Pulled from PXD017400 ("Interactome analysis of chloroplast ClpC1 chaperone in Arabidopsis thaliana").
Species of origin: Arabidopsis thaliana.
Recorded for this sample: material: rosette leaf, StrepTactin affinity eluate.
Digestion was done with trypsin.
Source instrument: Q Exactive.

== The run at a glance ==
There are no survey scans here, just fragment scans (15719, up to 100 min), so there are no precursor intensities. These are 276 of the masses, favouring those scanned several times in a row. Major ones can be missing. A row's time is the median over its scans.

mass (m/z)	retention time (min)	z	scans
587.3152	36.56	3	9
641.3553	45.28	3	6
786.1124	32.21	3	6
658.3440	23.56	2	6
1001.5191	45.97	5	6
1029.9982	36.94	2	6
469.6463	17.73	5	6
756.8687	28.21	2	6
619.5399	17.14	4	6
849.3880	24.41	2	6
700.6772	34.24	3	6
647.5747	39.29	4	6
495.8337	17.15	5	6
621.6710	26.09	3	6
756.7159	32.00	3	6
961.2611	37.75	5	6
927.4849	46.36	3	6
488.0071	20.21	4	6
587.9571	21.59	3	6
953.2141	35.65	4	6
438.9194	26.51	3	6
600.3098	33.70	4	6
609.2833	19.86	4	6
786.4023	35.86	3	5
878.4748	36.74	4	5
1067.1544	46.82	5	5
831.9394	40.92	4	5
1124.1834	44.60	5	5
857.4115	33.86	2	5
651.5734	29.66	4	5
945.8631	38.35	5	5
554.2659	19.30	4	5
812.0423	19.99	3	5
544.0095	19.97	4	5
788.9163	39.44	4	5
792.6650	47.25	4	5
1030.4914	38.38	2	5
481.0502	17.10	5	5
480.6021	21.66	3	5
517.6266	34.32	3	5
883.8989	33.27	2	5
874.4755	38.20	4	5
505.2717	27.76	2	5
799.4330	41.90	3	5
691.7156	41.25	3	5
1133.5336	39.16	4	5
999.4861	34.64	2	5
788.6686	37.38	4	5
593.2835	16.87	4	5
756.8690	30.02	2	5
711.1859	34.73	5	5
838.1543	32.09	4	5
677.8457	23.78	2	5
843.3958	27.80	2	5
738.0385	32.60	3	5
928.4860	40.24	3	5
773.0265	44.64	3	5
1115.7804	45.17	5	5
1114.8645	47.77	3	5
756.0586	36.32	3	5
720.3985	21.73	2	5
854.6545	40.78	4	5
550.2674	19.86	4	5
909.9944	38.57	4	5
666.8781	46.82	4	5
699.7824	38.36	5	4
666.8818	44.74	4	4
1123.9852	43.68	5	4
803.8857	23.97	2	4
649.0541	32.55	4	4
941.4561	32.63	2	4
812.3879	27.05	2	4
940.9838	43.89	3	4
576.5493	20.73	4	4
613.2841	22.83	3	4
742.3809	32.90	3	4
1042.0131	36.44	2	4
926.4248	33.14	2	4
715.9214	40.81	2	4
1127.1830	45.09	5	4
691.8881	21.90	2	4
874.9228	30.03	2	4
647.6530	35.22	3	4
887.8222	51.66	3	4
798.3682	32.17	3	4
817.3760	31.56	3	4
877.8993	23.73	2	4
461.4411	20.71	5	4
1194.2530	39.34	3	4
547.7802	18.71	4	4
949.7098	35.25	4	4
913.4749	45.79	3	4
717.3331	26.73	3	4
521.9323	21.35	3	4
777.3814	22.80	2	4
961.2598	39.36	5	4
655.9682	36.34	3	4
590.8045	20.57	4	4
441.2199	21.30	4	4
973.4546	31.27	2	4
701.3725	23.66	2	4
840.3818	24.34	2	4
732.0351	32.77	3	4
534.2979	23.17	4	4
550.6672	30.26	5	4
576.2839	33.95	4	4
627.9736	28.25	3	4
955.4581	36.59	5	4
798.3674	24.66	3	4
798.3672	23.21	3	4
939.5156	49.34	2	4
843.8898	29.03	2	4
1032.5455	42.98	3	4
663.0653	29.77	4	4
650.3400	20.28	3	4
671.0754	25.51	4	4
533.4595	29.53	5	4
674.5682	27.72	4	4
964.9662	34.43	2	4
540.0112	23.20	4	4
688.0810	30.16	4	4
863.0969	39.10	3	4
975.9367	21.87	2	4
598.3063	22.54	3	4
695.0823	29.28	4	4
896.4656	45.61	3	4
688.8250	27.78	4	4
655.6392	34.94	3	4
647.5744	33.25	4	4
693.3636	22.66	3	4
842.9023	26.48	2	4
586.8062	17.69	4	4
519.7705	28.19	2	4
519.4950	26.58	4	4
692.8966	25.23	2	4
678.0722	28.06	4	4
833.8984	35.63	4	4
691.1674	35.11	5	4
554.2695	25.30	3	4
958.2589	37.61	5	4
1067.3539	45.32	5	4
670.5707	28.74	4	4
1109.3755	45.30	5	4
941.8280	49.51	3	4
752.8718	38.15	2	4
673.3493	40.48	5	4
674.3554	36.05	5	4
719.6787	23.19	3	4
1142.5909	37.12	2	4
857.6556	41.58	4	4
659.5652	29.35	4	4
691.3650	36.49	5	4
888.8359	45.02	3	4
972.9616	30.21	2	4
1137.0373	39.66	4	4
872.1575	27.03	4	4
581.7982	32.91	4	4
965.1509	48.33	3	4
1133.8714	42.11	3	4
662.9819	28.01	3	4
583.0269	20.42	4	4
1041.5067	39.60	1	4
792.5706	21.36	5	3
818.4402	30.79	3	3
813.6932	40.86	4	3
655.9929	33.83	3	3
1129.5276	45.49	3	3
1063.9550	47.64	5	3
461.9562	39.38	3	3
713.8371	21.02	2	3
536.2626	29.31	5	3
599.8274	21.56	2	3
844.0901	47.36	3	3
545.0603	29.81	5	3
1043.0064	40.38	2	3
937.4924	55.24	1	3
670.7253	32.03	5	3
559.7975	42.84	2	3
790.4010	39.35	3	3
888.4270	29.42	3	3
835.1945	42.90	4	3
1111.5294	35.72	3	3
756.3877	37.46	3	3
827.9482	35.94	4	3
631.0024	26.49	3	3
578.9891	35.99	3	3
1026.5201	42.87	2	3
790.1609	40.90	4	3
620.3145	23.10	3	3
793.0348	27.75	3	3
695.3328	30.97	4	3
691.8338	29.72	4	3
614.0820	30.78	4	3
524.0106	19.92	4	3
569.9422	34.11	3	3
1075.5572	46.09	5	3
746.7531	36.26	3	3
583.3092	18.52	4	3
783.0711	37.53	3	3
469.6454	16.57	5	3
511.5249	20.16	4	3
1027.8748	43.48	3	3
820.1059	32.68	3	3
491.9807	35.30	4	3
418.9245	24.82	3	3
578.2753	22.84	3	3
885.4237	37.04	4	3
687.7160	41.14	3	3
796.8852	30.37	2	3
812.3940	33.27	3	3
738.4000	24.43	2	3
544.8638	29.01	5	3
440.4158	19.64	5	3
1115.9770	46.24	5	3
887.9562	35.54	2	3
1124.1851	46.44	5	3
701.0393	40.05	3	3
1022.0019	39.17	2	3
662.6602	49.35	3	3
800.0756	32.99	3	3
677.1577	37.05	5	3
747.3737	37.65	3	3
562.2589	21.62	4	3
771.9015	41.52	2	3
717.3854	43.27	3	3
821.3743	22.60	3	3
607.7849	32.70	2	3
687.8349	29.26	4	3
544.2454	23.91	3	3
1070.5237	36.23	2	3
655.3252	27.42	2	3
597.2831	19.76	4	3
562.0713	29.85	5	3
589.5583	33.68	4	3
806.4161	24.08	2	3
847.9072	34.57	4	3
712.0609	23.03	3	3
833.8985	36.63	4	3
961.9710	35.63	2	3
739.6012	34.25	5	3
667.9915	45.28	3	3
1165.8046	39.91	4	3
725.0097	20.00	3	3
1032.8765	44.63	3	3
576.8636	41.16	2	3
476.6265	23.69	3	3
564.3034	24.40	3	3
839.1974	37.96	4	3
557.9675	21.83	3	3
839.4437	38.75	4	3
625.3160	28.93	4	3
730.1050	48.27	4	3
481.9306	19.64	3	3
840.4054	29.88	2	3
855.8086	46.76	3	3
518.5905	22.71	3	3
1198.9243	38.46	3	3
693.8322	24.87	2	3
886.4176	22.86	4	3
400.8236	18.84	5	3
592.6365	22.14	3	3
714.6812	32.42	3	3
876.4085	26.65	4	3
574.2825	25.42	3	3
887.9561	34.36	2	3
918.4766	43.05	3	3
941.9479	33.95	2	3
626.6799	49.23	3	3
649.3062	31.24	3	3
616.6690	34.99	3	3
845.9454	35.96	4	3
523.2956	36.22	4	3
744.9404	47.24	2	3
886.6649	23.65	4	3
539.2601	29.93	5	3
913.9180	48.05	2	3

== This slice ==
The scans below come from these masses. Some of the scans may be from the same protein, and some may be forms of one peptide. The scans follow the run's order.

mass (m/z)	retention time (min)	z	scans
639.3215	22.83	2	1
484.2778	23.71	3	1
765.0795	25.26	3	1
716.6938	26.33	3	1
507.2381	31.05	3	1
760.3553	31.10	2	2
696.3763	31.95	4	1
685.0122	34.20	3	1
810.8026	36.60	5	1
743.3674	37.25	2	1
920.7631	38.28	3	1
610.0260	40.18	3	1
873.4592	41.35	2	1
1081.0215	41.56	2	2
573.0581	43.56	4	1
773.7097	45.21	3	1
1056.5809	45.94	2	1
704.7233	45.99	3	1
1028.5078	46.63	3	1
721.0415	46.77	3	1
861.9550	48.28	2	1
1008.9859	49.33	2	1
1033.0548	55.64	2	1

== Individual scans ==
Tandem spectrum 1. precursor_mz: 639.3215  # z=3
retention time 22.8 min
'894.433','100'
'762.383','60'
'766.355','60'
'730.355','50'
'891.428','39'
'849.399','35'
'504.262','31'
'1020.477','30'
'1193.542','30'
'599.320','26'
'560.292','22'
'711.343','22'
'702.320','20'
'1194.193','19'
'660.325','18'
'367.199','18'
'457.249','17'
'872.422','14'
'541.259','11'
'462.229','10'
Proposed sequence: KPEEINK[Carbamidomethyl]EEYAAFYK
Certainty: doubtful, 30%
Other possibilities: KPEE[Carbamidomethyl]INKEEYAAFYK, doubtful, 20%; KPE[Carbamidomethyl]EINKEEYAAFYK, doubtful, 20%
Ions assigned, taking the likeliest candidate:
m/z 457.249: y3
m/z 599.320: y5
m/z 762.383: y6
m/z 891.428: y7
m/z 1020.477: y8
m/z 660.325: y10(2+)
m/z 894.433: y14(2+)
m/z 730.355: b12(2+)
m/z 504.262: b8-H2O(2+)

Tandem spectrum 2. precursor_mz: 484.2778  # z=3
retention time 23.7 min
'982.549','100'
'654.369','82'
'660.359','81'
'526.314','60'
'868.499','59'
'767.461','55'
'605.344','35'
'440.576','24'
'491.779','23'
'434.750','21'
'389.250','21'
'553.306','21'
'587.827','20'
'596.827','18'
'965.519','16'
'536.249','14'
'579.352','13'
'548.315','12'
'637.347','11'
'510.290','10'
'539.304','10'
Proposed sequence: IQNLNTLQHTLR
Certainty: confident, 99%
Ions assigned:
m/z 389.250: y3
m/z 526.314: y4
m/z 654.369: y5
m/z 767.461: y6
m/z 868.499: y7
m/z 434.750: y7(2+)
m/z 982.549: y8
m/z 491.779: y8(2+)
m/z 548.315: y9(2+)
m/z 605.344: y10(2+)
m/z 637.347: y5-NH3
m/z 965.519: y8-NH3
m/z 539.304: y9-H2O(2+)
m/z 596.827: y10-NH3(2+)
m/z 660.359: y11-H2O(2+)

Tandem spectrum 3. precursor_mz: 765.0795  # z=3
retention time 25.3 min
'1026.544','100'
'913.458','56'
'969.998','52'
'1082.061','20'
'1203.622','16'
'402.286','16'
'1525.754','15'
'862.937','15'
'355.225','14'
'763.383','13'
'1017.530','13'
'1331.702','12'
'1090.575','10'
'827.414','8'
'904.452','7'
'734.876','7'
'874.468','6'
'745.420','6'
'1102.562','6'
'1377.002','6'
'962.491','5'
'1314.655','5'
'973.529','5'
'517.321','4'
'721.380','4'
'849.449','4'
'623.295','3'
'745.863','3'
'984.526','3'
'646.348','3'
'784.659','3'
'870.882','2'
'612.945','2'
Proposed sequence: IQLITAQGHQTEVEVEDVRK
Certainty: confident, 99%
Ions assigned:
m/z 402.286: y3
m/z 646.348: y5
m/z 745.420: y6
m/z 874.468: y7
m/z 973.529: y8
m/z 1102.562: y9
m/z 1203.622: y10
m/z 1331.702: y11
m/z 734.876: y12(2+)
m/z 1525.754: y13
m/z 763.383: y13(2+)
m/z 827.414: y14(2+)
m/z 862.937: y15(2+)
m/z 913.458: y16(2+)
m/z 969.998: y17(2+)
m/z 1026.544: y18(2+)
m/z 1090.575: y19(2+)
m/z 1314.655: y11-NH3
m/z 904.452: y16-H2O(2+)
m/z 1017.530: y18-H2O(2+)
m/z 1082.061: y19-NH3(2+)

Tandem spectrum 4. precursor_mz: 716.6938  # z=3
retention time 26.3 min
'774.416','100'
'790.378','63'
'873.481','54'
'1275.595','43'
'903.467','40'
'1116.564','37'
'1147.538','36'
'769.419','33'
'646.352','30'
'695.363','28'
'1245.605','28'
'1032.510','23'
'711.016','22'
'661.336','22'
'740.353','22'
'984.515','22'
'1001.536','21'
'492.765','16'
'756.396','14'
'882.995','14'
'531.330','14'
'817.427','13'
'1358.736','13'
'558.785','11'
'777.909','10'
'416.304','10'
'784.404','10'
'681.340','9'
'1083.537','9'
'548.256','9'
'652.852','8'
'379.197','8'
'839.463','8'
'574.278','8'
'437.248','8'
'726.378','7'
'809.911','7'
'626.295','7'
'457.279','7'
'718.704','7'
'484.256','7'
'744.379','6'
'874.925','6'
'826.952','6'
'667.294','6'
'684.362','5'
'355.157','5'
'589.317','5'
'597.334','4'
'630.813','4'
Proposed sequence: KGM[Oxidation]SQLELEDQVQDDLKR
Certainty: confident, 99%
Ions assigned:
m/z 416.304: y3
m/z 531.330: y4
m/z 646.352: y5
m/z 774.416: y6
m/z 873.481: y7
m/z 437.248: y7(2+)
m/z 1001.536: y8
m/z 1116.564: y9
m/z 558.785: y9(2+)
m/z 1245.605: y10
m/z 744.379: y12(2+)
m/z 548.256: b5
m/z 661.336: b6
m/z 790.378: b7
m/z 903.467: b8
m/z 1032.510: b9
m/z 1147.538: b10
m/z 574.278: b10(2+)
m/z 1275.595: b11
m/z 756.396: y6-H2O
m/z 379.197: y6-NH3(2+)
m/z 984.515: y8-NH3
m/z 492.765: y8-NH3(2+)
m/z 484.256: b5-CH4SO
m/z 726.378: b7-CH4SO
m/z 839.463: b8-CH4SO
m/z 1083.537: b10-CH4SO
m/z 695.363: p-CH4SO(3+)
m/z 711.016: p-NH3(3+)

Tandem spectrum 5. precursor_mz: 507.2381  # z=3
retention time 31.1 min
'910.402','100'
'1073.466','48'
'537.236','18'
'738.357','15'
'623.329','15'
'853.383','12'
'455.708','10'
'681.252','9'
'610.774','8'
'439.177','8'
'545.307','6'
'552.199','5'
Proposed sequence: IWFYGDDDPVHR
Certainty: confident, 99%
Ions assigned:
m/z 623.329: y5
m/z 738.357: y6
m/z 853.383: y7
m/z 910.402: y8
m/z 455.708: y8(2+)
m/z 1073.466: y9
m/z 537.236: y9(2+)
m/z 610.774: y10(2+)

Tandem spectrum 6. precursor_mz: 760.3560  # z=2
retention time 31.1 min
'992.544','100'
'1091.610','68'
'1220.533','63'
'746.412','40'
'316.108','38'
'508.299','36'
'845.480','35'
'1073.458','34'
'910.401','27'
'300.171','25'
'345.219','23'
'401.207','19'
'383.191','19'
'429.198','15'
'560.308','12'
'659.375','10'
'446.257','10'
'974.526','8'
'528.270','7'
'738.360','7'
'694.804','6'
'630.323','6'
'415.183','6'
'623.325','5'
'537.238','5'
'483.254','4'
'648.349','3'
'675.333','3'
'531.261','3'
Same neutral mass as scan 5, in a different charge state and at about the same time. Recurring here: scan 5's y5, y6, y8, y9 and y9(2+).
Proposed sequence: IWFYGDDDPVHR
Certainty: confident, 99%
Ions assigned:
m/z 508.299: y4
m/z 623.325: y5
m/z 738.360: y6
m/z 910.401: y8
m/z 1073.458: y9
m/z 537.238: y9(2+)
m/z 1220.533: y10
m/z 300.171: b2
m/z 694.804: y11-H2O(2+)

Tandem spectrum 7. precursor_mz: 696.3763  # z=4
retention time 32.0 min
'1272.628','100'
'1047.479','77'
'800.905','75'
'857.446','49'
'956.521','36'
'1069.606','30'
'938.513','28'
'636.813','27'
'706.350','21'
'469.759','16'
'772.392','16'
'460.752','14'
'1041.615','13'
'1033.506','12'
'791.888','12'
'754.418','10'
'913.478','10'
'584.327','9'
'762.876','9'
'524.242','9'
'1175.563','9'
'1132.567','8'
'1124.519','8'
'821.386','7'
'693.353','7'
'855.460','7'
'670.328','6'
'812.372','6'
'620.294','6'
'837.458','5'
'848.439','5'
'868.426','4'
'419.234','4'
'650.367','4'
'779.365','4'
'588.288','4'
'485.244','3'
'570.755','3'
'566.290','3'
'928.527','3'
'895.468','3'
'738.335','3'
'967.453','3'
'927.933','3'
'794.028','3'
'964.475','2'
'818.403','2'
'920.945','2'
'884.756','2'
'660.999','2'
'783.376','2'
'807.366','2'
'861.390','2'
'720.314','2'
Proposed sequence: ARQEVLGTTIIGGTIPKPEDAPESFR
Certainty: confident, 99%
Ions assigned:
m/z 706.350: y6
m/z 821.386: y7
m/z 1047.479: y9
m/z 524.242: y9(2+)
m/z 1175.563: y10
m/z 588.288: y10(2+)
m/z 1272.628: y11
m/z 636.813: y11(2+)
m/z 693.353: y12(2+)
m/z 772.392: y14(2+)
m/z 800.905: y15(2+)
m/z 857.446: y16(2+)
m/z 485.244: b4
m/z 754.418: b7
m/z 855.460: b8
m/z 956.521: b9
m/z 1069.606: b10
m/z 791.888: y15-H2O(2+)
m/z 848.439: y16-H2O(2+)
m/z 837.458: b8-H2O
m/z 419.234: b8-H2O(2+)
m/z 938.513: b9-H2O
m/z 469.759: b9-H2O(2+)
m/z 928.527: a9

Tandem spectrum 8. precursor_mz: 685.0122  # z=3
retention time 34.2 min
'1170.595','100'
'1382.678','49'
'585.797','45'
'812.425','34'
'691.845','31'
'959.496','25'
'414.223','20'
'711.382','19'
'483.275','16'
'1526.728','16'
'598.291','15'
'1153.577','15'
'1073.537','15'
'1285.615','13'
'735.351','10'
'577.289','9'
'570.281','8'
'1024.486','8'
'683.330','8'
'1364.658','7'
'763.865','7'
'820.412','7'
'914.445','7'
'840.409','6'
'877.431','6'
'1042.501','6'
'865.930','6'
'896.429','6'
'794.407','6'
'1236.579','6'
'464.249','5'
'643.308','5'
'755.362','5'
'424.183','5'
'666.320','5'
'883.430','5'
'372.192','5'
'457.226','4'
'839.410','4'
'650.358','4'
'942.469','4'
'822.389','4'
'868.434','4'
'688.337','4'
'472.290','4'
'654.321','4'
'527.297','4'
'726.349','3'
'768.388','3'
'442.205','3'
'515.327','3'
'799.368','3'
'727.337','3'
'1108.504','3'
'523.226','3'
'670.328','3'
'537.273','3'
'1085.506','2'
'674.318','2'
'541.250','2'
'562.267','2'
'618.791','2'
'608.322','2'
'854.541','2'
Proposed sequence: IWNLGSPDPNFTLDAHQK
Certainty: confident, 99%
Ions assigned:
m/z 483.275: y4
m/z 598.291: y5
m/z 711.382: y6
m/z 812.425: y7
m/z 959.496: y8
m/z 1073.537: y9
m/z 537.273: y9(2+)
m/z 1170.595: y10
m/z 585.797: y10(2+)
m/z 1285.615: y11
m/z 643.308: y11(2+)
m/z 1382.678: y12
m/z 691.845: y12(2+)
m/z 735.351: y13(2+)
m/z 1526.728: y14
m/z 763.865: y14(2+)
m/z 820.412: y15(2+)
m/z 877.431: y16(2+)
m/z 527.297: b4
m/z 883.430: b8
m/z 794.407: y7-H2O
m/z 942.469: y8-NH3
m/z 1153.577: y10-NH3
m/z 577.289: y10-NH3(2+)
m/z 1364.658: y12-H2O
m/z 683.330: y12-NH3(2+)
m/z 726.349: y13-H2O(2+)
m/z 755.362: y14-NH3(2+)
m/z 868.434: y16-H2O(2+)
m/z 654.321: b6-NH3
m/z 424.183: internal PDPN

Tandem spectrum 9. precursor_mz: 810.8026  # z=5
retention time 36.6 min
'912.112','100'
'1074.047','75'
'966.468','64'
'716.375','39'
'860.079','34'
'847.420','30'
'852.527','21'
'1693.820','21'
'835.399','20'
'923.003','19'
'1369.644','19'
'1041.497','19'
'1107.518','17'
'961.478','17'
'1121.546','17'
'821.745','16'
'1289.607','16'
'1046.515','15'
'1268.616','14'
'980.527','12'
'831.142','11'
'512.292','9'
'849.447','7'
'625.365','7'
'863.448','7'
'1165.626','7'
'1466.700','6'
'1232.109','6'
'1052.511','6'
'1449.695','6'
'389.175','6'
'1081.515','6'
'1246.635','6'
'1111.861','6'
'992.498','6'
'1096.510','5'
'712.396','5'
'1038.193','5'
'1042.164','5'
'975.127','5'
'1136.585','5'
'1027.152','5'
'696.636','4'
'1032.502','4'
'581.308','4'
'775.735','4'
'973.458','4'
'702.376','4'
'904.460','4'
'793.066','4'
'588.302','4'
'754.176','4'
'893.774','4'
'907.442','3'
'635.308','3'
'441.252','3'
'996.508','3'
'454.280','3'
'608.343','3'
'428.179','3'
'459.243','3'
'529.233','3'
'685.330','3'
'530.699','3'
Proposed sequence: IAQQALSPENTYGVDSGGDPKDIPNLTFEEFKEFHR
Certainty: confident, 99%
Ions assigned:
m/z 459.243: y3
m/z 716.375: y5
m/z 863.448: y6
m/z 992.498: y7
m/z 1121.546: y8
m/z 1268.616: y9
m/z 1369.644: y10
m/z 685.330: y10(2+)
m/z 1693.820: y13
m/z 847.420: y13(2+)
m/z 961.478: y15(2+)
m/z 1074.047: y17(2+)
m/z 1232.109: y21(2+)
m/z 821.745: y21(3+)
m/z 1289.607: y22(2+)
m/z 860.079: y22(3+)
m/z 912.112: y24(3+)
m/z 966.468: y25(3+)
m/z 441.252: b4
m/z 512.292: b5
m/z 625.365: b6
m/z 712.396: b7
m/z 608.343: b6-NH3
m/z 428.179: internal SPEN

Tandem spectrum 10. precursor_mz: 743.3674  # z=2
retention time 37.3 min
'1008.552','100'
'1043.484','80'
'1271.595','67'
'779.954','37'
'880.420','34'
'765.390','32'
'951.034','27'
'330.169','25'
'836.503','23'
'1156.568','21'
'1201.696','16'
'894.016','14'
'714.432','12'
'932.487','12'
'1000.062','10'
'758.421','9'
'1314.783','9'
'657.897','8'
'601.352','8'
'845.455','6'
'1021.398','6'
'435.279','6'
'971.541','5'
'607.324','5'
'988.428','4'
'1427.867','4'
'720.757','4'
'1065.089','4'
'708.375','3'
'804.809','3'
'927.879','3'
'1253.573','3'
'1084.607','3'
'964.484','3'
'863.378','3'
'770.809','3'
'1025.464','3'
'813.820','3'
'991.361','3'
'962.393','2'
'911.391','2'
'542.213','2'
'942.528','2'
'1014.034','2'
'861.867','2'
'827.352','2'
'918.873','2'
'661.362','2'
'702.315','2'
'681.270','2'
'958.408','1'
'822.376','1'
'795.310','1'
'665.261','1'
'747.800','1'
Proposed sequence: TLDIYDGTGDFLR
Certainty: confident, 99%
Ions assigned:
m/z 435.279: y3
m/z 607.324: y5
m/z 708.375: y6
m/z 765.390: y7
m/z 880.420: y8
m/z 1043.484: y9
m/z 1156.568: y10
m/z 1271.595: y11
m/z 330.169: b3
m/z 863.378: y8-NH3
m/z 1025.464: y9-H2O
m/z 1253.573: y11-H2O

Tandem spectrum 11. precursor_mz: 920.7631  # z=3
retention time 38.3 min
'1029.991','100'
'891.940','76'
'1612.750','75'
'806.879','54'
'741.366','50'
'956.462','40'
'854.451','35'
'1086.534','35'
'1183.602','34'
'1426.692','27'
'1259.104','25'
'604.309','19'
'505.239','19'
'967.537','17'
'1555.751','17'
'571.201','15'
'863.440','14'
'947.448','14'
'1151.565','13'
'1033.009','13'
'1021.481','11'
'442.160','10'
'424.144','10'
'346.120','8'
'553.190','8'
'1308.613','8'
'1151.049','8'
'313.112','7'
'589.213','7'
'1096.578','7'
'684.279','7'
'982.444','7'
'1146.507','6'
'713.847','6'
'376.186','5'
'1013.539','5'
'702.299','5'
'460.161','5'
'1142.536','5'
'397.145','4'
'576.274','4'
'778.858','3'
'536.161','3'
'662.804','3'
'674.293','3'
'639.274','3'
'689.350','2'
Proposed sequence: ENSEEIFEGIGENESEILHVENSR
Certainty: confident, 99%
Ions assigned:
m/z 505.239: y4
m/z 604.309: y5
m/z 741.366: y6
m/z 854.451: y7
m/z 967.537: y8
m/z 1096.578: y9
m/z 1183.602: y10
m/z 1426.692: y12
m/z 713.847: y12(2+)
m/z 1555.751: y13
m/z 1612.750: y14
m/z 806.879: y14(2+)
m/z 863.440: y15(2+)
m/z 891.940: y16(2+)
m/z 956.462: y17(2+)
m/z 1029.991: y18(2+)
m/z 1086.534: y19(2+)
m/z 1151.049: y20(2+)
m/z 1259.104: y22(2+)
m/z 460.161: b4
m/z 589.213: b5
m/z 702.299: b6
m/z 947.448: y17-H2O(2+)
m/z 1021.481: y18-NH3(2+)
m/z 1142.536: y20-NH3(2+)
m/z 313.112: b3-H2O
m/z 442.160: b4-H2O
m/z 571.201: b5-H2O
m/z 684.279: b6-H2O

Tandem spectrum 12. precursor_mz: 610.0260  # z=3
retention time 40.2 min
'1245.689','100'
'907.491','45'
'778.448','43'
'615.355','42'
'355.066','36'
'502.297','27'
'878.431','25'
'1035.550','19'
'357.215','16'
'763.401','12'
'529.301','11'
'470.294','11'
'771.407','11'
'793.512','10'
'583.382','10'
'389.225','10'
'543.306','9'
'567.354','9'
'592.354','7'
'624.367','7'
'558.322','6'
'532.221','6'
Proposed sequence: LLDKIPLQEYLLDVR
Certainty: fairly confident, 90%
Ions assigned:
m/z 502.297: y4
m/z 778.448: y6
m/z 907.491: y7
m/z 1035.550: y8
m/z 1245.689: y10
m/z 470.294: b4
m/z 583.382: b5
m/z 793.512: b7
m/z 357.215: internal LDK

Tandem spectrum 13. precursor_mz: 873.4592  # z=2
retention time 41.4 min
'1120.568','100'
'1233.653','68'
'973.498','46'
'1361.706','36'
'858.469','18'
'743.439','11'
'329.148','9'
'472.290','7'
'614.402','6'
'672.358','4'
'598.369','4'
Proposed sequence: ALAEQLFDDENLLVR
Certainty: confident, 99%
Ions assigned:
m/z 614.402: y5
m/z 743.439: y6
m/z 858.469: y7
m/z 973.498: y8
m/z 1120.568: y9
m/z 1233.653: y10
m/z 1361.706: y11
m/z 672.358: y11-H2O(2+)
m/z 329.148: internal AEQ

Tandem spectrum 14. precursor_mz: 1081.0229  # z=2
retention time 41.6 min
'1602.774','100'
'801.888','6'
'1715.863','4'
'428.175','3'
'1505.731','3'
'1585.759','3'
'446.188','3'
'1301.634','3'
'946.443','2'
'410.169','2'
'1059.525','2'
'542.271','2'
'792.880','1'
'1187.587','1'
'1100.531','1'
Proposed sequence: EGTSAIPGFNQIQFEGFYR
Certainty: fairly confident, 90%
Ions assigned:
m/z 542.271: y4
m/z 946.443: y7
m/z 1059.525: y8
m/z 1187.587: y9
m/z 1301.634: y10
m/z 1505.731: y12
m/z 1602.774: y13
m/z 801.888: y13(2+)
m/z 1715.863: y14
m/z 446.188: b5
m/z 1585.759: y13-NH3
m/z 792.880: y13-H2O(2+)
m/z 428.175: b5-H2O

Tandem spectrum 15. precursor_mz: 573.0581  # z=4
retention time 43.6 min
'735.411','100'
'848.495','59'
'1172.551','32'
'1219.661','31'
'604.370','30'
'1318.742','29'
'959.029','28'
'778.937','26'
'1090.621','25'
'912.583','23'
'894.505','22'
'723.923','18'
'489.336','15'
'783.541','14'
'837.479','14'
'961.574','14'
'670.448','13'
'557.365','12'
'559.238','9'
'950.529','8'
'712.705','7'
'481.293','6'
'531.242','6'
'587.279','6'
Proposed sequence: GVSEENVQKVEELIMDTLKK
Certainty: confident, 99%
Ions assigned:
m/z 489.336: y4
m/z 604.370: y5
m/z 735.411: y6
m/z 848.495: y7
m/z 961.574: y8
m/z 481.293: y8(2+)
m/z 1090.621: y9
m/z 1219.661: y10
m/z 1318.742: y11
m/z 723.923: y12(2+)
m/z 837.479: y14(2+)
m/z 894.505: y15(2+)
m/z 959.029: y16(2+)
m/z 778.937: y13-H2O(2+)

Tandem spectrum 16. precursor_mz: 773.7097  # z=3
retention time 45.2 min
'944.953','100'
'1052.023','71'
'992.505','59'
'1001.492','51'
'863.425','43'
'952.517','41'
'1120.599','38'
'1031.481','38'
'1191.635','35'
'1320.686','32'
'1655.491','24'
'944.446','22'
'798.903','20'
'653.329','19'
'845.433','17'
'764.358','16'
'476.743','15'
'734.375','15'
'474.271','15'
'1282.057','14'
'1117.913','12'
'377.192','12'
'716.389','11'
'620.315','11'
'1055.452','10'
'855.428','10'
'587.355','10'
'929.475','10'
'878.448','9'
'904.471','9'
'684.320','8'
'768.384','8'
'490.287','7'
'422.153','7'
Proposed sequence: SETLYEEFEAKFEEIGLER
Certainty: confident, 99%
Ions assigned:
m/z 474.271: y4
m/z 587.355: y5
m/z 716.389: y6
m/z 845.433: y7
m/z 992.505: y8
m/z 1120.599: y9
m/z 1191.635: y10
m/z 1320.686: y11
m/z 734.375: y12(2+)
m/z 798.903: y13(2+)
m/z 863.425: y14(2+)
m/z 944.953: y15(2+)
m/z 1001.492: y16(2+)
m/z 1052.023: y17(2+)
m/z 422.153: internal YEE

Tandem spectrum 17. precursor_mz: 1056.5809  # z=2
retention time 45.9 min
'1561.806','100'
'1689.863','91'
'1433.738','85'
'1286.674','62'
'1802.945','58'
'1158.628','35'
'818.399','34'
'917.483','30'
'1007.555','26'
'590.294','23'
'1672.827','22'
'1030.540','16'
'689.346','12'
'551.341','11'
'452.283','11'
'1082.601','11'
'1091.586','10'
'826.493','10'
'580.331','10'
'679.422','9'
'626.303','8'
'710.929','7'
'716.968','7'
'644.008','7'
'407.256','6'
Proposed sequence: VPLLQQFQQLVEVQESAR
Certainty: confident, 99%
Ions assigned:
m/z 590.294: y5
m/z 689.346: y6
m/z 818.399: y7
m/z 917.483: y8
m/z 1030.540: y9
m/z 1158.628: y10
m/z 1286.674: y11
m/z 1433.738: y12
m/z 1561.806: y13
m/z 1689.863: y14
m/z 1802.945: y15
m/z 679.422: b6
m/z 826.493: b7
m/z 1082.601: b9
m/z 1672.827: y14-NH3

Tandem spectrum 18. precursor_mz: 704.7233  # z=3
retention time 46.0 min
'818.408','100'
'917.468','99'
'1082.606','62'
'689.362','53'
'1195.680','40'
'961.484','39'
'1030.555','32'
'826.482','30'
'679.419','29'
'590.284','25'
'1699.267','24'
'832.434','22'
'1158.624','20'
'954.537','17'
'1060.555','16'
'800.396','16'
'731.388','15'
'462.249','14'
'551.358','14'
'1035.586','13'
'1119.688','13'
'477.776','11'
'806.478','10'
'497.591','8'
The same neutral mass as scan 17, in a different charge state and at about the same time. Shared peaks include scan 17's b7, b9, y5, y6, y7, y8, y9 and y10.
Proposed sequence: VPLLQQFQQLVEVQESAR
Certainty: confident, 98%
Ions assigned:
m/z 590.284: y5
m/z 689.362: y6
m/z 818.408: y7
m/z 917.468: y8
m/z 1030.555: y9
m/z 1158.624: y10
m/z 551.358: b5
m/z 679.419: b6
m/z 826.482: b7
m/z 954.537: b8
m/z 1082.606: b9
m/z 1195.680: b10
m/z 800.396: y7-H2O

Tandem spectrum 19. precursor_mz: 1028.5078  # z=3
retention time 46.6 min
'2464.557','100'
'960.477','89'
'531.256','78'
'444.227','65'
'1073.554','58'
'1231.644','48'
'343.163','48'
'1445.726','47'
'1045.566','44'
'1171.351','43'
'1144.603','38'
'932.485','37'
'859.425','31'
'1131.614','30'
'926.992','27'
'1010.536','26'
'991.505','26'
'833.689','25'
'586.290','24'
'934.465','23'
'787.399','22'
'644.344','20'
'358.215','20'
Proposed sequence: TTSGTPFLFPTTGTGAWESALTNTLSPGDR
Certainty: fairly confident, 90%
Ions assigned:
m/z 444.227: y4
m/z 531.256: y5
m/z 644.344: y6
m/z 859.425: y8
m/z 960.477: y9
m/z 1073.554: y10
m/z 1144.603: y11
m/z 1231.644: y12
m/z 787.399: b8-H2O
m/z 934.465: b9-H2O
m/z 343.163: internal SGTP
m/z 358.215: internal PFL

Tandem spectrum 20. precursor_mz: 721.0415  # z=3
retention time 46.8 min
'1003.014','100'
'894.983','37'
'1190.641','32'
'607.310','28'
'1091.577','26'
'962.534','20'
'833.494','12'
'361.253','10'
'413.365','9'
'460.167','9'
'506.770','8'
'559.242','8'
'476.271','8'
Relative to scan 15, the neutral mass is about 128.10 Da lighter. Shifted by that mass: that scan's y5 to 476.271 (y4 here), y6 to 607.310 (y5 here), y9 to 962.534 (y8 here), y10 to 1091.577 (y9 here), y11 to 1190.641 (y10 here).
Proposed sequence: GVSEENVQKVEELIMDTLK
Certainty: fairly confident, 90%
Ions assigned:
m/z 361.253: y3
m/z 476.271: y4
m/z 607.310: y5
m/z 833.494: y7
m/z 962.534: y8
m/z 1091.577: y9
m/z 1190.641: y10
m/z 894.983: y15(2+)
m/z 1003.014: y17(2+)

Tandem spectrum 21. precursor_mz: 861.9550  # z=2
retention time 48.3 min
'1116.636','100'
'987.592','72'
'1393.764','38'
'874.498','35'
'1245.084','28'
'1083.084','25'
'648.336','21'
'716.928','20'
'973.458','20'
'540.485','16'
Proposed sequence: SIENYEILLDSLWK
Certainty: fairly confident, 90%
Ions assigned:
m/z 648.336: y5
m/z 874.498: y7
m/z 987.592: y8
m/z 1116.636: y9

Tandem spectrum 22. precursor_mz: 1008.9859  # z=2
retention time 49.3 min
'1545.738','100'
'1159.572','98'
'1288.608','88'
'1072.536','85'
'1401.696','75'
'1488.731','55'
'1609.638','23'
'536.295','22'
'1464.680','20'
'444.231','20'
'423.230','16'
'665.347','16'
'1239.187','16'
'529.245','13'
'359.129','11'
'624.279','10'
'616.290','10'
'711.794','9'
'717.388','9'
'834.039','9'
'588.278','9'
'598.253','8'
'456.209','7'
Proposed sequence: IGDWGSLESPFYELFEK
Certainty: confident, 99%
Ions assigned:
m/z 423.230: y3
m/z 665.347: y5
m/z 1072.536: y8
m/z 1159.572: y9
m/z 1288.608: y10
m/z 1401.696: y11
m/z 1488.731: y12
m/z 1545.738: y13
m/z 529.245: b5
m/z 598.253: b6-H2O

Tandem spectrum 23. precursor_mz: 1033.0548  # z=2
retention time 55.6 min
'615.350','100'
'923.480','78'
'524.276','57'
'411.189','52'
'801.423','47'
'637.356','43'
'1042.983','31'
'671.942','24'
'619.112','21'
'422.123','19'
Proposed sequence: [Gln->pyro-Glu]-QALDLLSQALEVWPSANVK
Certainty: fairly confident, 90%
Ions assigned:
m/z 615.350: y6
m/z 801.423: y7
m/z 411.189: b4
m/z 524.276: b5
m/z 637.356: b6
m/z 923.480: b9

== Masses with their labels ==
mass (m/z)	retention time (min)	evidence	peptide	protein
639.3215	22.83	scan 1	KPEEINK[Carbamidomethyl]EEYAAFYK (only a guess)	HSP90-2 (or a close relative), if the peptide is right
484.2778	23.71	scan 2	IQNLNTLQHTLR	SUS1
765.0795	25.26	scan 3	IQLITAQGHQTEVEVEDVRK	peroxidase (A0A7G2FAV7)
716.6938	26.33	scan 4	KGM[Oxidation]SQLELEDQVQDDLKR	At4g31480 (or a close relative)
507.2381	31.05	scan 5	IWFYGDDDPVHR	PREP1 (or a close relative)
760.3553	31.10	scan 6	IWFYGDDDPVHR	PREP1 (or a close relative)
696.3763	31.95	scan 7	ARQEVLGTTIIGGTIPKPEDAPESFR	rpoB
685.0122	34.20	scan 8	IWNLGSPDPNFTLDAHQK	At1g52360 (or a close relative)
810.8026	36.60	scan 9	IAQQALSPENTYGVDSGGDPKDIPNLTFEEFKEFHR	PREP1
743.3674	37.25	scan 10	TLDIYDGTGDFLR	PREP1 (or a close relative)
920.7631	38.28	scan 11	ENSEEIFEGIGENESEILHVENSR	peroxidase (A0A7G2FAV7)
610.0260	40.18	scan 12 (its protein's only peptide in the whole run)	LLDKIPLQEYLLDVR	At2g18940 (rests on one peptide)
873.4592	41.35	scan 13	ALAEQLFDDENLLVR	CLPB1
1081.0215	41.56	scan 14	EGTSAIPGFNQIQFEGFYR	rpoB
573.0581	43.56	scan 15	GVSEENVQKVEELIMDTLKK	PREP1
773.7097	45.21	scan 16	SETLYEEFEAKFEEIGLER	SUS1
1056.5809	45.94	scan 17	VPLLQQFQQLVEVQESAR	Uncharacterized protein (A0A5S9WZ03)
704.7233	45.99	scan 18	VPLLQQFQQLVEVQESAR	Uncharacterized protein (A0A5S9WZ03)
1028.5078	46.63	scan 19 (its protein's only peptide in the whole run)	TTSGTPFLFPTTGTGAWESALTNTLSPGDR	AGT1 (rests on one peptide)
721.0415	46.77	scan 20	GVSEENVQKVEELIMDTLK	PREP1
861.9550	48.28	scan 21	SIENYEILLDSLWK	Uncharacterized protein (A0A5S9WZ03)
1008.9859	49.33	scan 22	IGDWGSLESPFYELFEK	rpoB
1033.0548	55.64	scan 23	[Gln->pyro-Glu]-QALDLLSQALEVWPSANVK	Uncharacterized protein (A0A5S9WZ03)

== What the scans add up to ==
- Scans 2 and 16: 2 peptides of Sucrose synthase 1 (SUS1, P49040). These scans cover residues 200-211 and 222-240 of its 808 residues.
- Scans 3 and 11: 2 peptides of peroxidase (AT9943_LOCUS19928, A0A7G2FAV7). These scans cover residues 648-671 and 684-703 of its 810 residues.
- Scans 5, 6, 9, 10, 15 and 20: 5 peptides of Presequence protease 1, chloroplastic/mitochondrial (PREP1, Q9LJL3). These scans cover residues 277-312, 322-333, 452-471 and 965-977 of its 1080 residues. 2 of the peptides could also come from a close relative.
- Scans 7, 14 and 22: 3 peptides of DNA-directed RNA polymerase subunit beta (rpoB, P50546). These scans cover residues 7-25, 444-460 and 1017-1042 of its 1072 residues.
- Scans 17, 18, 21 and 23: 3 peptides of Uncharacterized protein (C24_LOCUS7997, A0A5S9WZ03). These scans cover residues 2107-2125, 2781-2794 and 2864-2881 of its 3858 residues.